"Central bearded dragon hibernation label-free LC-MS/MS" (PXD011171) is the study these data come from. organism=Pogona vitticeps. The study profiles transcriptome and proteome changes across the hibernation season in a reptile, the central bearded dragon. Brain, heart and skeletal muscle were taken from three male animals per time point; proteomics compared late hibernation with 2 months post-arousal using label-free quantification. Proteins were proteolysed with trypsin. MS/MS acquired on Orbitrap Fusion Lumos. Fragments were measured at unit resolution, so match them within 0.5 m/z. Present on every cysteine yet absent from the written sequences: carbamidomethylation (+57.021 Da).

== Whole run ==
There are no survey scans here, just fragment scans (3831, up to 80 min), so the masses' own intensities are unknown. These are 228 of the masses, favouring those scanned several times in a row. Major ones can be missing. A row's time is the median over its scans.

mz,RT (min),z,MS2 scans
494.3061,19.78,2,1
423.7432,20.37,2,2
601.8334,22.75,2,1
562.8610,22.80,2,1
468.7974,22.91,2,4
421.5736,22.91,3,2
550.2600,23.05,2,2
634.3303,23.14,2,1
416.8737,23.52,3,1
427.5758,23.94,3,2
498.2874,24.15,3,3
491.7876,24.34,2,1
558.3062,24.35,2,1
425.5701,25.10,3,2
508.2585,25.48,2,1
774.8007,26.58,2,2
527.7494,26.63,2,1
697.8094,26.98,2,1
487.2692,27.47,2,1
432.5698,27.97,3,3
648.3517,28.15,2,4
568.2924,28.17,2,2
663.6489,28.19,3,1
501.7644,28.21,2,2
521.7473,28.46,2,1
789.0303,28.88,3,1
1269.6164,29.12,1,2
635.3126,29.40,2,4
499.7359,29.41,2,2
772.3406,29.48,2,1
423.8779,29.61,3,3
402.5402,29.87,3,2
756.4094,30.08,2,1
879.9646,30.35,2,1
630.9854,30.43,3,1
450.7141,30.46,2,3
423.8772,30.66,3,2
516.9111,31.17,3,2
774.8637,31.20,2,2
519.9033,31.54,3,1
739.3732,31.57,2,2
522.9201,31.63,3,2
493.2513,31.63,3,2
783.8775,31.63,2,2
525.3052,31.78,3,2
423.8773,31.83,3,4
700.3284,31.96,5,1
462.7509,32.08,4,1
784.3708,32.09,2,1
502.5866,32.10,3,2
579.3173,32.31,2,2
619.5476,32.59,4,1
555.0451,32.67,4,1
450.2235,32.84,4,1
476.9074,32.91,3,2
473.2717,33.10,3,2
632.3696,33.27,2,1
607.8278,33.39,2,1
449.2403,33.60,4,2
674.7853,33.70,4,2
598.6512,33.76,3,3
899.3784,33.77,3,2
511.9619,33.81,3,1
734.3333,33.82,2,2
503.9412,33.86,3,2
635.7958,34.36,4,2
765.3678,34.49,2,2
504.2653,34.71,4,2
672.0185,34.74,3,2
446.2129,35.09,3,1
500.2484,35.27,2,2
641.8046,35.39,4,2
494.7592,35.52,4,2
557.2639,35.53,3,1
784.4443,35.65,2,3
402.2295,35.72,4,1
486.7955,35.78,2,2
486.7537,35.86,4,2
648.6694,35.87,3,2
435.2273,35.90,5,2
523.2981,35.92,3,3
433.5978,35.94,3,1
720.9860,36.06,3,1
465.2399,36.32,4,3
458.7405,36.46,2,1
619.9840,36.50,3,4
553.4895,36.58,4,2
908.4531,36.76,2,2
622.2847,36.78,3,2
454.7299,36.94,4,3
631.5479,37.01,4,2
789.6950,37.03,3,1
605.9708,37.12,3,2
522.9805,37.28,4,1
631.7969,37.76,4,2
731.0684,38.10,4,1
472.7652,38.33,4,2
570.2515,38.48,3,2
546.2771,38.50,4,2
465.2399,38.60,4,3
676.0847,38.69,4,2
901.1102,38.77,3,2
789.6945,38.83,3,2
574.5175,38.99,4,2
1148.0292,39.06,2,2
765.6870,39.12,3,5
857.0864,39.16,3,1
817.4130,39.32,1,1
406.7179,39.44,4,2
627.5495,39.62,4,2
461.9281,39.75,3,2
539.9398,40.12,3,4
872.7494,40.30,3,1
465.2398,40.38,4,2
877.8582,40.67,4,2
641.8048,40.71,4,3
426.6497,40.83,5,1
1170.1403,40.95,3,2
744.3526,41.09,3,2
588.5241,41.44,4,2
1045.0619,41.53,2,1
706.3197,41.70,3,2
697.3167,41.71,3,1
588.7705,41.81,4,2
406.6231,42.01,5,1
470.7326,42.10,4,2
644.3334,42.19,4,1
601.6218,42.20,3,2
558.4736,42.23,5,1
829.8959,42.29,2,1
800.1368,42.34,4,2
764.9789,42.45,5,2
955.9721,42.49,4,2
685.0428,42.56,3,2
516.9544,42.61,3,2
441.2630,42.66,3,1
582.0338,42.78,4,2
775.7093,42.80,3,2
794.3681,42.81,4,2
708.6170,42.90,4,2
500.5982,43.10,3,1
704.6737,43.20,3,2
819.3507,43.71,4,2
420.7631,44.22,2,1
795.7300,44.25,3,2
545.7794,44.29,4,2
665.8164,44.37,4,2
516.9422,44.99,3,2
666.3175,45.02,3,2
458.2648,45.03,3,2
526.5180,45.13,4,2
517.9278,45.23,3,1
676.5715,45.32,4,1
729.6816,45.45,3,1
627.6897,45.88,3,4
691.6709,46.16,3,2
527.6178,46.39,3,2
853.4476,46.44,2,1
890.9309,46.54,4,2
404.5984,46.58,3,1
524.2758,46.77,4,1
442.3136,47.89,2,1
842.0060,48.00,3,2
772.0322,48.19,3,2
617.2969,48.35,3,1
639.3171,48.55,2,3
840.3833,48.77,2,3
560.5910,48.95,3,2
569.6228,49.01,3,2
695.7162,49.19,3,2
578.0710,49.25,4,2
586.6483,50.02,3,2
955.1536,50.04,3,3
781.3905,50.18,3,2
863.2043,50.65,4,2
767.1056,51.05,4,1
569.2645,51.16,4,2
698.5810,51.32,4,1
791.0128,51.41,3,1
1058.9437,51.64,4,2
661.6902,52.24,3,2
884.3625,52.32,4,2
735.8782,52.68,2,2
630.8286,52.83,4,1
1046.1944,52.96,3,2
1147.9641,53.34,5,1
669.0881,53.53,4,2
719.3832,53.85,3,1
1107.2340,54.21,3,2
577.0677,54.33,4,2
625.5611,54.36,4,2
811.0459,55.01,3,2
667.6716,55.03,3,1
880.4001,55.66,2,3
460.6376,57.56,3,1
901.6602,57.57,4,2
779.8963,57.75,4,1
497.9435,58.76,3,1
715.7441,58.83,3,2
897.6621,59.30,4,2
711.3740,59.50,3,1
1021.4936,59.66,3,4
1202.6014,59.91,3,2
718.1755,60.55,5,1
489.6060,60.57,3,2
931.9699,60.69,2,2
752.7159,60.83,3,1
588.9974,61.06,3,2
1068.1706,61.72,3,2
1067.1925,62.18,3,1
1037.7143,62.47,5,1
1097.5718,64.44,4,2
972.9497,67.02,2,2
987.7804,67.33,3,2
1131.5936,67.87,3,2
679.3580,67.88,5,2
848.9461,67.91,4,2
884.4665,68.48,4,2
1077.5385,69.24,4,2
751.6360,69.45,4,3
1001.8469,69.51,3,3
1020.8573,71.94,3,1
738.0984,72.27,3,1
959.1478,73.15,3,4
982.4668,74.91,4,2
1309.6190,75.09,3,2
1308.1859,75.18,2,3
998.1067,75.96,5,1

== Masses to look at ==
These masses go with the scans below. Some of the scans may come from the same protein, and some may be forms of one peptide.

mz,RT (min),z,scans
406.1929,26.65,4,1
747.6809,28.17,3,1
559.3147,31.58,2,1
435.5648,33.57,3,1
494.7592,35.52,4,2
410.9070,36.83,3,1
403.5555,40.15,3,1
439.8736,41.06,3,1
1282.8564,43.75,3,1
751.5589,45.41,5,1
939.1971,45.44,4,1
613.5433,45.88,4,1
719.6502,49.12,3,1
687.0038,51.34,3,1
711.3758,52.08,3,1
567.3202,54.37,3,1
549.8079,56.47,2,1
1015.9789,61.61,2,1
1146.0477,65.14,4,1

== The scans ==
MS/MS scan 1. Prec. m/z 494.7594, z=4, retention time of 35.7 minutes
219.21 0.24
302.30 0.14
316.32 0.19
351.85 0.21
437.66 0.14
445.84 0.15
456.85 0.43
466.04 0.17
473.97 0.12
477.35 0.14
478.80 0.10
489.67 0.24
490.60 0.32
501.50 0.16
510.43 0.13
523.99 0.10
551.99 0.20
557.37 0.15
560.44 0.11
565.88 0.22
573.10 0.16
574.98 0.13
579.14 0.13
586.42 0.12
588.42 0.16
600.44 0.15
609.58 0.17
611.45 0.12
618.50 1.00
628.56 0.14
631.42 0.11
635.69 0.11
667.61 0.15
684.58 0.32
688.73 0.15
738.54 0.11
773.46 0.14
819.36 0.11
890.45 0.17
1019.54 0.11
Interpreted peaks:
316.32  b5++
351.85  b6++
456.85  b8-H2O++
466.04  b8++
490.60  p-H2O++++
501.50  y4
523.99  y9++
551.99  b10++
573.10  b15+++
588.42  y10++
600.44  y5
631.42  b5
688.73  b12++
738.54  b13++
773.46  a7
Potential peptides: {"ARHEHAVEGDCNVKLLK": "99%"}

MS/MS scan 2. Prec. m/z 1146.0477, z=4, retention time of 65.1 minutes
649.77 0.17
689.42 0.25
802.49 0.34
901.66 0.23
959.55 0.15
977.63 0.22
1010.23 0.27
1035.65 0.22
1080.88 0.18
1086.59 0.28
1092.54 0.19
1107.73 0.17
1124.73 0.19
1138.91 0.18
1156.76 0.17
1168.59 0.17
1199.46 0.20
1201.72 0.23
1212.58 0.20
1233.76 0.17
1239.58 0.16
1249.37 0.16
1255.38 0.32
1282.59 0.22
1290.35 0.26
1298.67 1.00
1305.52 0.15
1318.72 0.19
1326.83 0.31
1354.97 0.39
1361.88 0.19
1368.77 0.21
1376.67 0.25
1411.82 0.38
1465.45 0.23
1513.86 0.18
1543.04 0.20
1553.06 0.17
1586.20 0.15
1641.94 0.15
Interpreted peaks: -
Potential peptides: no reliable match

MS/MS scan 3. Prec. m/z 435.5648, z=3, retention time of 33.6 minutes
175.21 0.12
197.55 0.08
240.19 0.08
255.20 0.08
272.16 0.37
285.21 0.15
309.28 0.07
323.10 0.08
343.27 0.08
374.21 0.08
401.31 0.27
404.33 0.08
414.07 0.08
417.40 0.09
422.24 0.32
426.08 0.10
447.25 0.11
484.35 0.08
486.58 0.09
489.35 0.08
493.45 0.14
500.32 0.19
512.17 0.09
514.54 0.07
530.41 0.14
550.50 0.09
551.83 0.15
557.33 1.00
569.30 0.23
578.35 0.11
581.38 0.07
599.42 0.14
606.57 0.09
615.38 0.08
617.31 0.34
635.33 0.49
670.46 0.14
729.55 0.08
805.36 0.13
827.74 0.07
Interpreted peaks:
175.21  y1
255.20  y2-NH3
272.16  y2
309.28  b7-H2O++
374.21  b4
401.31  y3
422.24  y8++
500.32  y4
557.33  y5
617.31  b7-H2O
635.33  b7
670.46  y6
805.36  b9
Potential peptides: {"KSTGSSSLGVEPR": "99%"}

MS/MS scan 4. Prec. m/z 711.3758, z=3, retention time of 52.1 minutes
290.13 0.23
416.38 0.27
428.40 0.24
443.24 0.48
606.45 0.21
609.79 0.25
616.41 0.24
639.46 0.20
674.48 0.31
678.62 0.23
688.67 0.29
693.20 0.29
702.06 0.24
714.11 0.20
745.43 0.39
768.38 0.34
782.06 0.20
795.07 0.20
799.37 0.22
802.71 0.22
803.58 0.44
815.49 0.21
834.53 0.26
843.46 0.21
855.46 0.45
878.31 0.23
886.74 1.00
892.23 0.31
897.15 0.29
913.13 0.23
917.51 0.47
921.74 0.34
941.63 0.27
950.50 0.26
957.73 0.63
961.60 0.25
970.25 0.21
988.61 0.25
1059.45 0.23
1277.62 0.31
Interpreted peaks:
290.13  b3
416.38  y4
428.40  y9++
616.41  y6
639.46  b13++
802.71  b17++
855.46  y9
886.74  y18++
913.13  y19-H2O++
921.74  y19++
957.73  y20++
1277.62  b13
Potential peptides: {"FAAAPGRFGSVTDPAASIPTAK": "90%"}

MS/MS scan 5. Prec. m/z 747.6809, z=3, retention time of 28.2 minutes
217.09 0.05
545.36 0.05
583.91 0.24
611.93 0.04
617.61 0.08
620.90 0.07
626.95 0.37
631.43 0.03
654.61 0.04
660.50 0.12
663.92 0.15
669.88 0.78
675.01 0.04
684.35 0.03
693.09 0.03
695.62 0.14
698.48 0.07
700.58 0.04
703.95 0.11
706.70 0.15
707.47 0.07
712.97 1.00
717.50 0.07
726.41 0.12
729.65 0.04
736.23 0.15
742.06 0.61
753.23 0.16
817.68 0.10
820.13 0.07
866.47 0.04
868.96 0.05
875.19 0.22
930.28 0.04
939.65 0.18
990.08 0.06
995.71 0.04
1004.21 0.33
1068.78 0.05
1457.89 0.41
Interpreted peaks: -
Potential peptides: no confident match

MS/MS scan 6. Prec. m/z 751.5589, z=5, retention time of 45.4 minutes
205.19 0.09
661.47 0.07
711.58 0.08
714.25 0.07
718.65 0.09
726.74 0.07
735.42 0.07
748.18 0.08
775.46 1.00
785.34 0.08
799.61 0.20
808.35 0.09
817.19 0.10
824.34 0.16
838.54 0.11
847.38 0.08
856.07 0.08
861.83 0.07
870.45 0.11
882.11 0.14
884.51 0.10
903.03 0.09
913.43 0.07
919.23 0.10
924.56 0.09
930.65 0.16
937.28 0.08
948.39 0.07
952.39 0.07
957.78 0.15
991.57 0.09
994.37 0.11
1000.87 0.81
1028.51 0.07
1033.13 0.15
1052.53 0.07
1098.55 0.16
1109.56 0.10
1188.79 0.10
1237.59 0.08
Interpreted peaks:
205.19  y2
711.58  b15++
748.18  p-H2O^5
861.83  b18++
884.51  y8
924.56  b9
1000.87  b30+++
1033.13  b31+++
1052.53  b11
1098.55  b33+++
1109.56  b12
1237.59  b13
Potential peptides: {"LMELHGEGGGAGKPSGDETGAKVERADGYEPPVQESV": "90%"}

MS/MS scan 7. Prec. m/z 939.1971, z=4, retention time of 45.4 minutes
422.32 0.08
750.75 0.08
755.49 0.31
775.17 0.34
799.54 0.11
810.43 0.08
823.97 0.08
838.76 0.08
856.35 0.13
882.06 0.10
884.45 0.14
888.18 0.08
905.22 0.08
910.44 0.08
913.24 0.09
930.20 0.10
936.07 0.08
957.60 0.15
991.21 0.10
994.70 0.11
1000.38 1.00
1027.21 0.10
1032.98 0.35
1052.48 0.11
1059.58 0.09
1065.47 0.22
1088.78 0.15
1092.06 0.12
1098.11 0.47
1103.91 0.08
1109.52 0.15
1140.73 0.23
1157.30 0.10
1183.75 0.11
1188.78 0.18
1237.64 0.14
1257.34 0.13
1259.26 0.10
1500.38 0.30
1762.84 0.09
Same neutral mass as scan 6, at another charge and at about the same time. The peaks in common include that scan's b11, b12, b13, b30+++, b31+++, b33+++ and y8.
Interpreted peaks:
755.49  y7
810.43  b7
884.45  y8
1000.38  b30+++
1032.98  b31+++
1052.48  b11
1065.47  b32+++
1098.11  b33+++
1109.52  b12
1237.64  b13
1259.26  y24++ or b26-H2O++
1500.38  b30++
Potential peptides: {"LMELHGEGGGAGKPSGDETGAKVERADGYEPPVQESV": "90%"}

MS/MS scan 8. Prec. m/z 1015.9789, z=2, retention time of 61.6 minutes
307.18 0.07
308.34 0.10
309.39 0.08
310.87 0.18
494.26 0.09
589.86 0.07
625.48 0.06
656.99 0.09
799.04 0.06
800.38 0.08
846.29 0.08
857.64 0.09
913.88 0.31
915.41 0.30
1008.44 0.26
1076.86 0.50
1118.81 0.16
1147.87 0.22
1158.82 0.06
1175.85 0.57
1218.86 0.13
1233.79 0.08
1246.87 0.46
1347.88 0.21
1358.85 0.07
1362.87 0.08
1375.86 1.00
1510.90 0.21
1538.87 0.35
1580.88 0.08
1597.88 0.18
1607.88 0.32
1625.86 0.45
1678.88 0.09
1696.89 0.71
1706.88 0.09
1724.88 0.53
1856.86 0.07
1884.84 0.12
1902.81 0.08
Interpreted peaks:
307.18  y2
913.88  b8
1076.86  b9
1118.81  y9
1147.87  a10
1158.82  b10-NH3
1175.85  b10
1218.86  a11
1233.79  y10
1246.87  b11
1347.88  a12
1358.85  b12-NH3
1362.87  y11
1375.86  b12
1510.90  a13
1538.87  b13
1597.88  a14
1607.88  b14-H2O
1625.86  b14
1706.88  b15-H2O
1724.88  b15
1884.84  b16
Potential peptides: {"NLDRAVEDYVAEYSVCK": "99%"}

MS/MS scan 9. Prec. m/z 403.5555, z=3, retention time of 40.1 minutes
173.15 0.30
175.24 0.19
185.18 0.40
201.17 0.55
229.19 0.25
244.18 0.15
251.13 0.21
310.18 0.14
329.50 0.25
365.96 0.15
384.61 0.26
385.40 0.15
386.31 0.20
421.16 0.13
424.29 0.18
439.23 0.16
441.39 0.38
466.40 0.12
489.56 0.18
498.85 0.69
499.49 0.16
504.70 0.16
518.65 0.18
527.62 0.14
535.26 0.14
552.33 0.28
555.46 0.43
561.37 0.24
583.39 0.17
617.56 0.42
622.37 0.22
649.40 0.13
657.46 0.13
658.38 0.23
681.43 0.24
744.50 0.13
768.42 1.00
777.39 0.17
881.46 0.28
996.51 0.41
Interpreted peaks:
185.18  a2
310.18  y2
329.50  b6++
424.29  y3
441.39  y7++ or b4
498.85  y8++
552.33  y4
555.46  y9++
657.46  b6
681.43  y5
768.42  y6
881.46  y7
996.51  y8
Potential peptides: {"VIDLSEKNYK": "99%"}

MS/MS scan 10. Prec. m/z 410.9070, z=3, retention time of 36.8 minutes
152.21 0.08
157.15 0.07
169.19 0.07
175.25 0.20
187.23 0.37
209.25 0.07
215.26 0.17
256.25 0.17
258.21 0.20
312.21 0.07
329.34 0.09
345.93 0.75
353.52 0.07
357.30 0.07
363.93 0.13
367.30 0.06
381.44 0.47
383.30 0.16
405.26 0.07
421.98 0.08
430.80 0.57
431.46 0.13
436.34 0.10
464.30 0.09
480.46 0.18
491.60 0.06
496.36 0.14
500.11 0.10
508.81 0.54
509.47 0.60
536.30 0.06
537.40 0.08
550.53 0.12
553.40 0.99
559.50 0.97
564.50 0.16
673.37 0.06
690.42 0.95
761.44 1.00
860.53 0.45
Interpreted peaks:
175.25  y1
187.23  a2
215.26  b2
312.21  y2
345.93  y6++
381.44  y7++
383.30  y3
405.26  p-H2O+++
421.98  y8-H2O++
430.80  y8++
480.46  y9++
496.36  y4
508.81  y10++
536.30  y5-NH3
550.53  y11-H2O++
553.40  y5
559.50  y11++
673.37  y6-NH3
690.42  y6
761.44  y7
860.53  y8
Potential peptides: {"LTGVVAHGLAHR": "99%"}

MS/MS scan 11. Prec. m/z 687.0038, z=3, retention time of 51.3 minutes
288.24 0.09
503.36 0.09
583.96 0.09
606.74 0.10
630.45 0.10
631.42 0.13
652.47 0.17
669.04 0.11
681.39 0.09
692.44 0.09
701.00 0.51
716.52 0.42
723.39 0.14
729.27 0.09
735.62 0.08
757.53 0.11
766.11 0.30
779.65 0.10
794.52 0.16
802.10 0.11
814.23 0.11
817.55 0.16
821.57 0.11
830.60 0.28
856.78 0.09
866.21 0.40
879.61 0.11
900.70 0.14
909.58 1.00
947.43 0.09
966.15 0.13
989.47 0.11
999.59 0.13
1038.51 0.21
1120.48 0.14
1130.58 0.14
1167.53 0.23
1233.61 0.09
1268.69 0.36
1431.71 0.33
Interpreted peaks:
606.74  y16+++
652.47  y5
669.04  b13++
681.39  p-H2O+++
716.52  y12++
723.39  y6
766.11  y13++
794.52  y7
821.57  y14-H2O++
830.60  y14++
866.21  y15++
900.70  y16-H2O++
909.58  y8 or y16++
966.15  y17++
1038.51  y9
1167.53  y10
1268.69  y11
1431.71  y12
Potential peptides: {"GAISAEVYTEEDAASYVRK": "99%"}

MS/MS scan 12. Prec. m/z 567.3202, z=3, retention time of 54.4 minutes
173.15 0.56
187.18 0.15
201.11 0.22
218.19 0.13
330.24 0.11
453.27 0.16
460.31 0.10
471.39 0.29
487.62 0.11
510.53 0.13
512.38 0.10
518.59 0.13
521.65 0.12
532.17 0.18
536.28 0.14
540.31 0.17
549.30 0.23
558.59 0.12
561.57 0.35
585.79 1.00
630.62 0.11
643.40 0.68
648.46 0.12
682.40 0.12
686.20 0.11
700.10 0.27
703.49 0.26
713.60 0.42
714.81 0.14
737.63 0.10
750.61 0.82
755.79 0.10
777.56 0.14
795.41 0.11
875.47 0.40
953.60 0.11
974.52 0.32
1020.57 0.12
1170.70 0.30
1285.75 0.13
Interpreted peaks:
173.15  a2
201.11  b2
218.19  y2
330.24  y3-NH3
460.31  y4
487.62  y9++
512.38  b5-H2O
561.57  p-H2O+++
585.79  y11++
643.40  y12++
700.10  y13++
703.49  y6
750.61  y14++
777.56  b15++
875.47  y8
974.52  y9
1170.70  y11
1285.75  y12
Potential peptides: {"SLTLDPVVTAKDIEAK": "99%"}

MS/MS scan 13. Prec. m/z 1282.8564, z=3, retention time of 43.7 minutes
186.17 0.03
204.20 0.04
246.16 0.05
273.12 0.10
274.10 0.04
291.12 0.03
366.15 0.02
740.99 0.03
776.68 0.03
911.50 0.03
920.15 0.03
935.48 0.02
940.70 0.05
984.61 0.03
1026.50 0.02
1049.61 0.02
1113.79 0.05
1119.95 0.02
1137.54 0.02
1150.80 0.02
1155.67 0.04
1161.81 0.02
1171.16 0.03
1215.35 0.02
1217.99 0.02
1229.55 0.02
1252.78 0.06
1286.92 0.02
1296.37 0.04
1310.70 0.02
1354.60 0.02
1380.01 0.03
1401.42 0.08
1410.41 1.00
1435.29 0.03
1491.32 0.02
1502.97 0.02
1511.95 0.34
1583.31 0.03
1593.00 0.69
Interpreted peaks: -
Potential peptides: unassigned

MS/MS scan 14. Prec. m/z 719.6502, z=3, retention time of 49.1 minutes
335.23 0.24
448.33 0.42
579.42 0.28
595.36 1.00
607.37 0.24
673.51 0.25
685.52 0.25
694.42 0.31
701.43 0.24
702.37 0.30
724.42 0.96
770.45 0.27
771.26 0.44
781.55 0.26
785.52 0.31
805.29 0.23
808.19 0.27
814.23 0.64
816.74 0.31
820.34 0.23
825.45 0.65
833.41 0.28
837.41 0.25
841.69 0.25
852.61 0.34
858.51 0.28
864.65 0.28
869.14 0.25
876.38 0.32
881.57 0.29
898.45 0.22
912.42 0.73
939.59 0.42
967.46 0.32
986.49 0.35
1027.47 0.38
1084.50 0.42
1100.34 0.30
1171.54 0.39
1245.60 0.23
Interpreted peaks:
335.23  y2
448.33  y3
579.42  a5
595.36  y4
607.37  b5
685.52  y12-H2O++
694.42  y12++
724.42  y5
770.45  b6
825.45  y6
912.42  y7
986.49  b8
1027.47  y8
1084.50  y9
1171.54  y10
1245.60  b11
Potential peptides: {"YDSKLYSESGDSTEFICR": "99%"}

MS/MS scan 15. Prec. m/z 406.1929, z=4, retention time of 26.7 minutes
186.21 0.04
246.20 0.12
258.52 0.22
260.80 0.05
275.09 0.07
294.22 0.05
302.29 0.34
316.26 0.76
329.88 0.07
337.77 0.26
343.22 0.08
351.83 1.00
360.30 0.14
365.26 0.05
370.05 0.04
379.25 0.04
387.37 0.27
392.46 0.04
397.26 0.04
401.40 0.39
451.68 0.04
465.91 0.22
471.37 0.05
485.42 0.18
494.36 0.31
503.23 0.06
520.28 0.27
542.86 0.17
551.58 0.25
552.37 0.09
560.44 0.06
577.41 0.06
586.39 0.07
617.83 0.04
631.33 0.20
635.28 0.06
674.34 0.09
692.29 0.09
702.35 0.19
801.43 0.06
Relative to scan 1, this peptide measures about 354.27 Da lighter. The peaks in common include that scan's b5, b5++, b6++ and b10++. Moved by the same mass: that scan's y5 to 246.20 (y2 here).
Interpreted peaks:
246.20  y2
260.80  y4++
316.26  b5++
343.22  y3-NH3
351.83  b6++
360.30  y3
365.26  b3
401.40  b7++
451.68  y8-H2O++
465.91  b8++ or y12+++
485.42  b9-H2O++
494.36  b9++ or b4
503.23  y4-NH3
520.28  y4
542.86  b10-H2O++
551.58  b10++
631.33  b5
635.28  y5
674.34  y6-H2O or a6
692.29  y6
702.35  b6
801.43  b7
Potential peptides: {"ARHEHAVEGDCNVK": "99%"}

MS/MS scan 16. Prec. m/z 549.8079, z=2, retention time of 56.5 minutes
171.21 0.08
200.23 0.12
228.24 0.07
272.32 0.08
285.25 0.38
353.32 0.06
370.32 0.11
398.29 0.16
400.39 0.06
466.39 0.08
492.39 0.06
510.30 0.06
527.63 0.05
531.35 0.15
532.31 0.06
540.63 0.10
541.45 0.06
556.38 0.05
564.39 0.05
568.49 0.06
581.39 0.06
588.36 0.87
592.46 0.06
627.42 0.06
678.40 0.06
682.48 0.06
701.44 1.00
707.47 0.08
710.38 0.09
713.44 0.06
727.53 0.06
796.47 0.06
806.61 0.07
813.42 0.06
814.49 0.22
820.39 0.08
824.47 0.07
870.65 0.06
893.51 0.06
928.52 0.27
Interpreted peaks:
171.21  b2
272.32  y2
285.25  b3
370.32  a4
398.29  b4
400.39  y3
531.35  y4
532.31  y4 13C
540.63  p-H2O++
568.49  b6
588.36  y5
682.48  b7-NH3
701.44  y6
796.47  y7-H2O
814.49  y7
928.52  y8
Potential peptides: {"GINILGMQPR": "99%"}

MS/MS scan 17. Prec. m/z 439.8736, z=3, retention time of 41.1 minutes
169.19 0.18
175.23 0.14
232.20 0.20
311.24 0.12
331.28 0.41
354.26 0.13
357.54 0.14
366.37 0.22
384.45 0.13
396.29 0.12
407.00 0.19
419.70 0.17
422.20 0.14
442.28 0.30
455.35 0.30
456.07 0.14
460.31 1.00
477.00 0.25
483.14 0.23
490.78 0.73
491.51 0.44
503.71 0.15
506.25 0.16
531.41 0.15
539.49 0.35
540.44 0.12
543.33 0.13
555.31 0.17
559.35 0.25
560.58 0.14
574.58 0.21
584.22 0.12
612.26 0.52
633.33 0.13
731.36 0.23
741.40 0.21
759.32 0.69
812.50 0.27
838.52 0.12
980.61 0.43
Interpreted peaks:
175.23  y1
232.20  y2
331.28  y3
442.28  y4-H2O
460.31  y4
483.14  b4 or y8++
559.35  y5
612.26  b5
759.32  b6
Potential peptides: {"SEHEEFVEVGR": "99%"}

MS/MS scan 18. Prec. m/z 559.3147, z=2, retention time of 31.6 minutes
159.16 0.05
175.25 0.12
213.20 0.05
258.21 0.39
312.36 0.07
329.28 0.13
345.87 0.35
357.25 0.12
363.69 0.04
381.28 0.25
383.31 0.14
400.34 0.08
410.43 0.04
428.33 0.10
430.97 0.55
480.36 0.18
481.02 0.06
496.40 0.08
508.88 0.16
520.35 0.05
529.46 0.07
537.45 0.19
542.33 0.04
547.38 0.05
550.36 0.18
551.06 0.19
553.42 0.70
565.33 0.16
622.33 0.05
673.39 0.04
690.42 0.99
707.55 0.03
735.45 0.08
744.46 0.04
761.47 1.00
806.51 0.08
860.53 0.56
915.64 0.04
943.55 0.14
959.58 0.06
Compared with scan 10, this peptide measures about 113.08 Da lighter. Recurring here: scan 10's y6, y6++, y7, y7++, y8, y8++, y9++ and y10++.
Interpreted peaks:
159.16  b2
175.25  y1
258.21  b3
312.36  y2
329.28  a4
345.87  y6++
357.25  b4
381.28  y7++
383.31  y3
400.34  a5
410.43  b5-H2O
428.33  b5
430.97  y8++
480.36  y9++
496.40  y4
508.88  y10++
537.45  a6
547.38  b6-H2O
550.36  p-H2O++
553.42  y5
565.33  b6
622.33  b7
673.39  y6-NH3
690.42  y6
707.55  a8
735.45  b8
744.46  y7-NH3
761.47  y7
806.51  b9
860.53  y8
915.64  a10
943.55  b10
959.58  y9
Potential peptides: {"TGVVAHGLAHR": "99%"}

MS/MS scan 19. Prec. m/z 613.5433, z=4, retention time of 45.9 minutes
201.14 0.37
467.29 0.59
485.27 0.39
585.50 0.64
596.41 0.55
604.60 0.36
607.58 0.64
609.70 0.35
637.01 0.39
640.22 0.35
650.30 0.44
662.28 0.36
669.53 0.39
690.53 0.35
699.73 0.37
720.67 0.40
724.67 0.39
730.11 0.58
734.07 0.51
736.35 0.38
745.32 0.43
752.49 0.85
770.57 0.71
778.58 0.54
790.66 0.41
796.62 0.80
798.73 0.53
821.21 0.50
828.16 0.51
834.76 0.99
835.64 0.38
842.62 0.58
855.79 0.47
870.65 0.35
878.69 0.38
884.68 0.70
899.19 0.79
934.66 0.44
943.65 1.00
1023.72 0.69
Interpreted peaks:
467.29  b4
640.22  y6
650.30  y11++
770.57  y13++
796.62  y7
842.62  y15++
943.65  y17++
Potential peptides: {"TSYDVSDSGQLEHVHRPDPIQA": "99%"}

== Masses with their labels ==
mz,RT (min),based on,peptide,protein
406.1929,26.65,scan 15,ARHEHAVEGDCNVK,AHSG
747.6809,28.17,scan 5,unknown,-
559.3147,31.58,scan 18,TGVVAHGLAHR,Hemoglobin subunit beta-1-like (A0A6J0TGC1) (or a close relative)
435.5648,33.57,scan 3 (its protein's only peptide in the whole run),KSTGSSSLGVEPR,EMD (rests on one peptide)
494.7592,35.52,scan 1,ARHEHAVEGDCNVKLLK,AHSG
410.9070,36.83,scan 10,LTGVVAHGLAHR,Hemoglobin subunit beta-1-like (A0A6J0TGC1) (or a close relative)
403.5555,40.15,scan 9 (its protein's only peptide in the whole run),VIDLSEKNYK,Calsequestrin (A0A6J0VJ48) (rests on one peptide)
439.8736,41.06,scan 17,SEHEEFVEVGR,PRKAR1A
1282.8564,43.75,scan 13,unknown,-
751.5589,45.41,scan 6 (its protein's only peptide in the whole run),LMELHGEGGGAGKPSGDETGAKVERADGYEPPVQESV,RPS3A (rests on one peptide)
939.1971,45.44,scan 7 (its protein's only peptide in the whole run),LMELHGEGGGAGKPSGDETGAKVERADGYEPPVQESV,RPS3A (rests on one peptide)
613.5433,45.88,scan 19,TSYDVSDSGQLEHVHRPDPIQA,PFKP
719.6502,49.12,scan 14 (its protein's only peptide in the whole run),YDSKLYSESGDSTEFICR,Complement factor H-like (A0ABM5G968) (rests on one peptide)
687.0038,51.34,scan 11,GAISAEVYTEEDAASYVRK,PRKAR1A
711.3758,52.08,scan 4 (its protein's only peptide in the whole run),FAAAPGRFGSVTDPAASIPTAK,DNAJC4 (rests on one peptide)
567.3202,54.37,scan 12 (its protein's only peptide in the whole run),SLTLDPVVTAKDIEAK,HSPA4 (rests on one peptide)
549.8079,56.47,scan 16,GINILGMQPR,Complement component C9 (A0ABM5FU52)
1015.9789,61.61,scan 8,NLDRAVEDYVAEYSVCK,Complement component C9 (A0ABM5FU52)
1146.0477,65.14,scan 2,unknown,-

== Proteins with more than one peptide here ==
- Scans 1 and 15: 2 peptides of Alpha-2-HS-glycoprotein (AHSG, A0A6J0V3W9). These scans cover residues 105-121 of its 351 residues.
- Scans 8 and 16: 2 peptides of Complement component C9 (C9, A0ABM5FU52). These scans cover residues 176-185 and 506-522 of its 620 residues.
- Scans 10 and 18: 2 peptides of Hemoglobin subunit beta-1-like (LOC110078124, A0A6J0TGC1). These scans cover residues 134-145 of its 147 residues.
- Scans 11 and 17: 2 peptides of cAMP-dependent protein kinase type I-alpha regulatory subunit (PRKAR1A, A0A6J0TL67). These scans cover residues 99-117 and 308-318 of its 382 residues.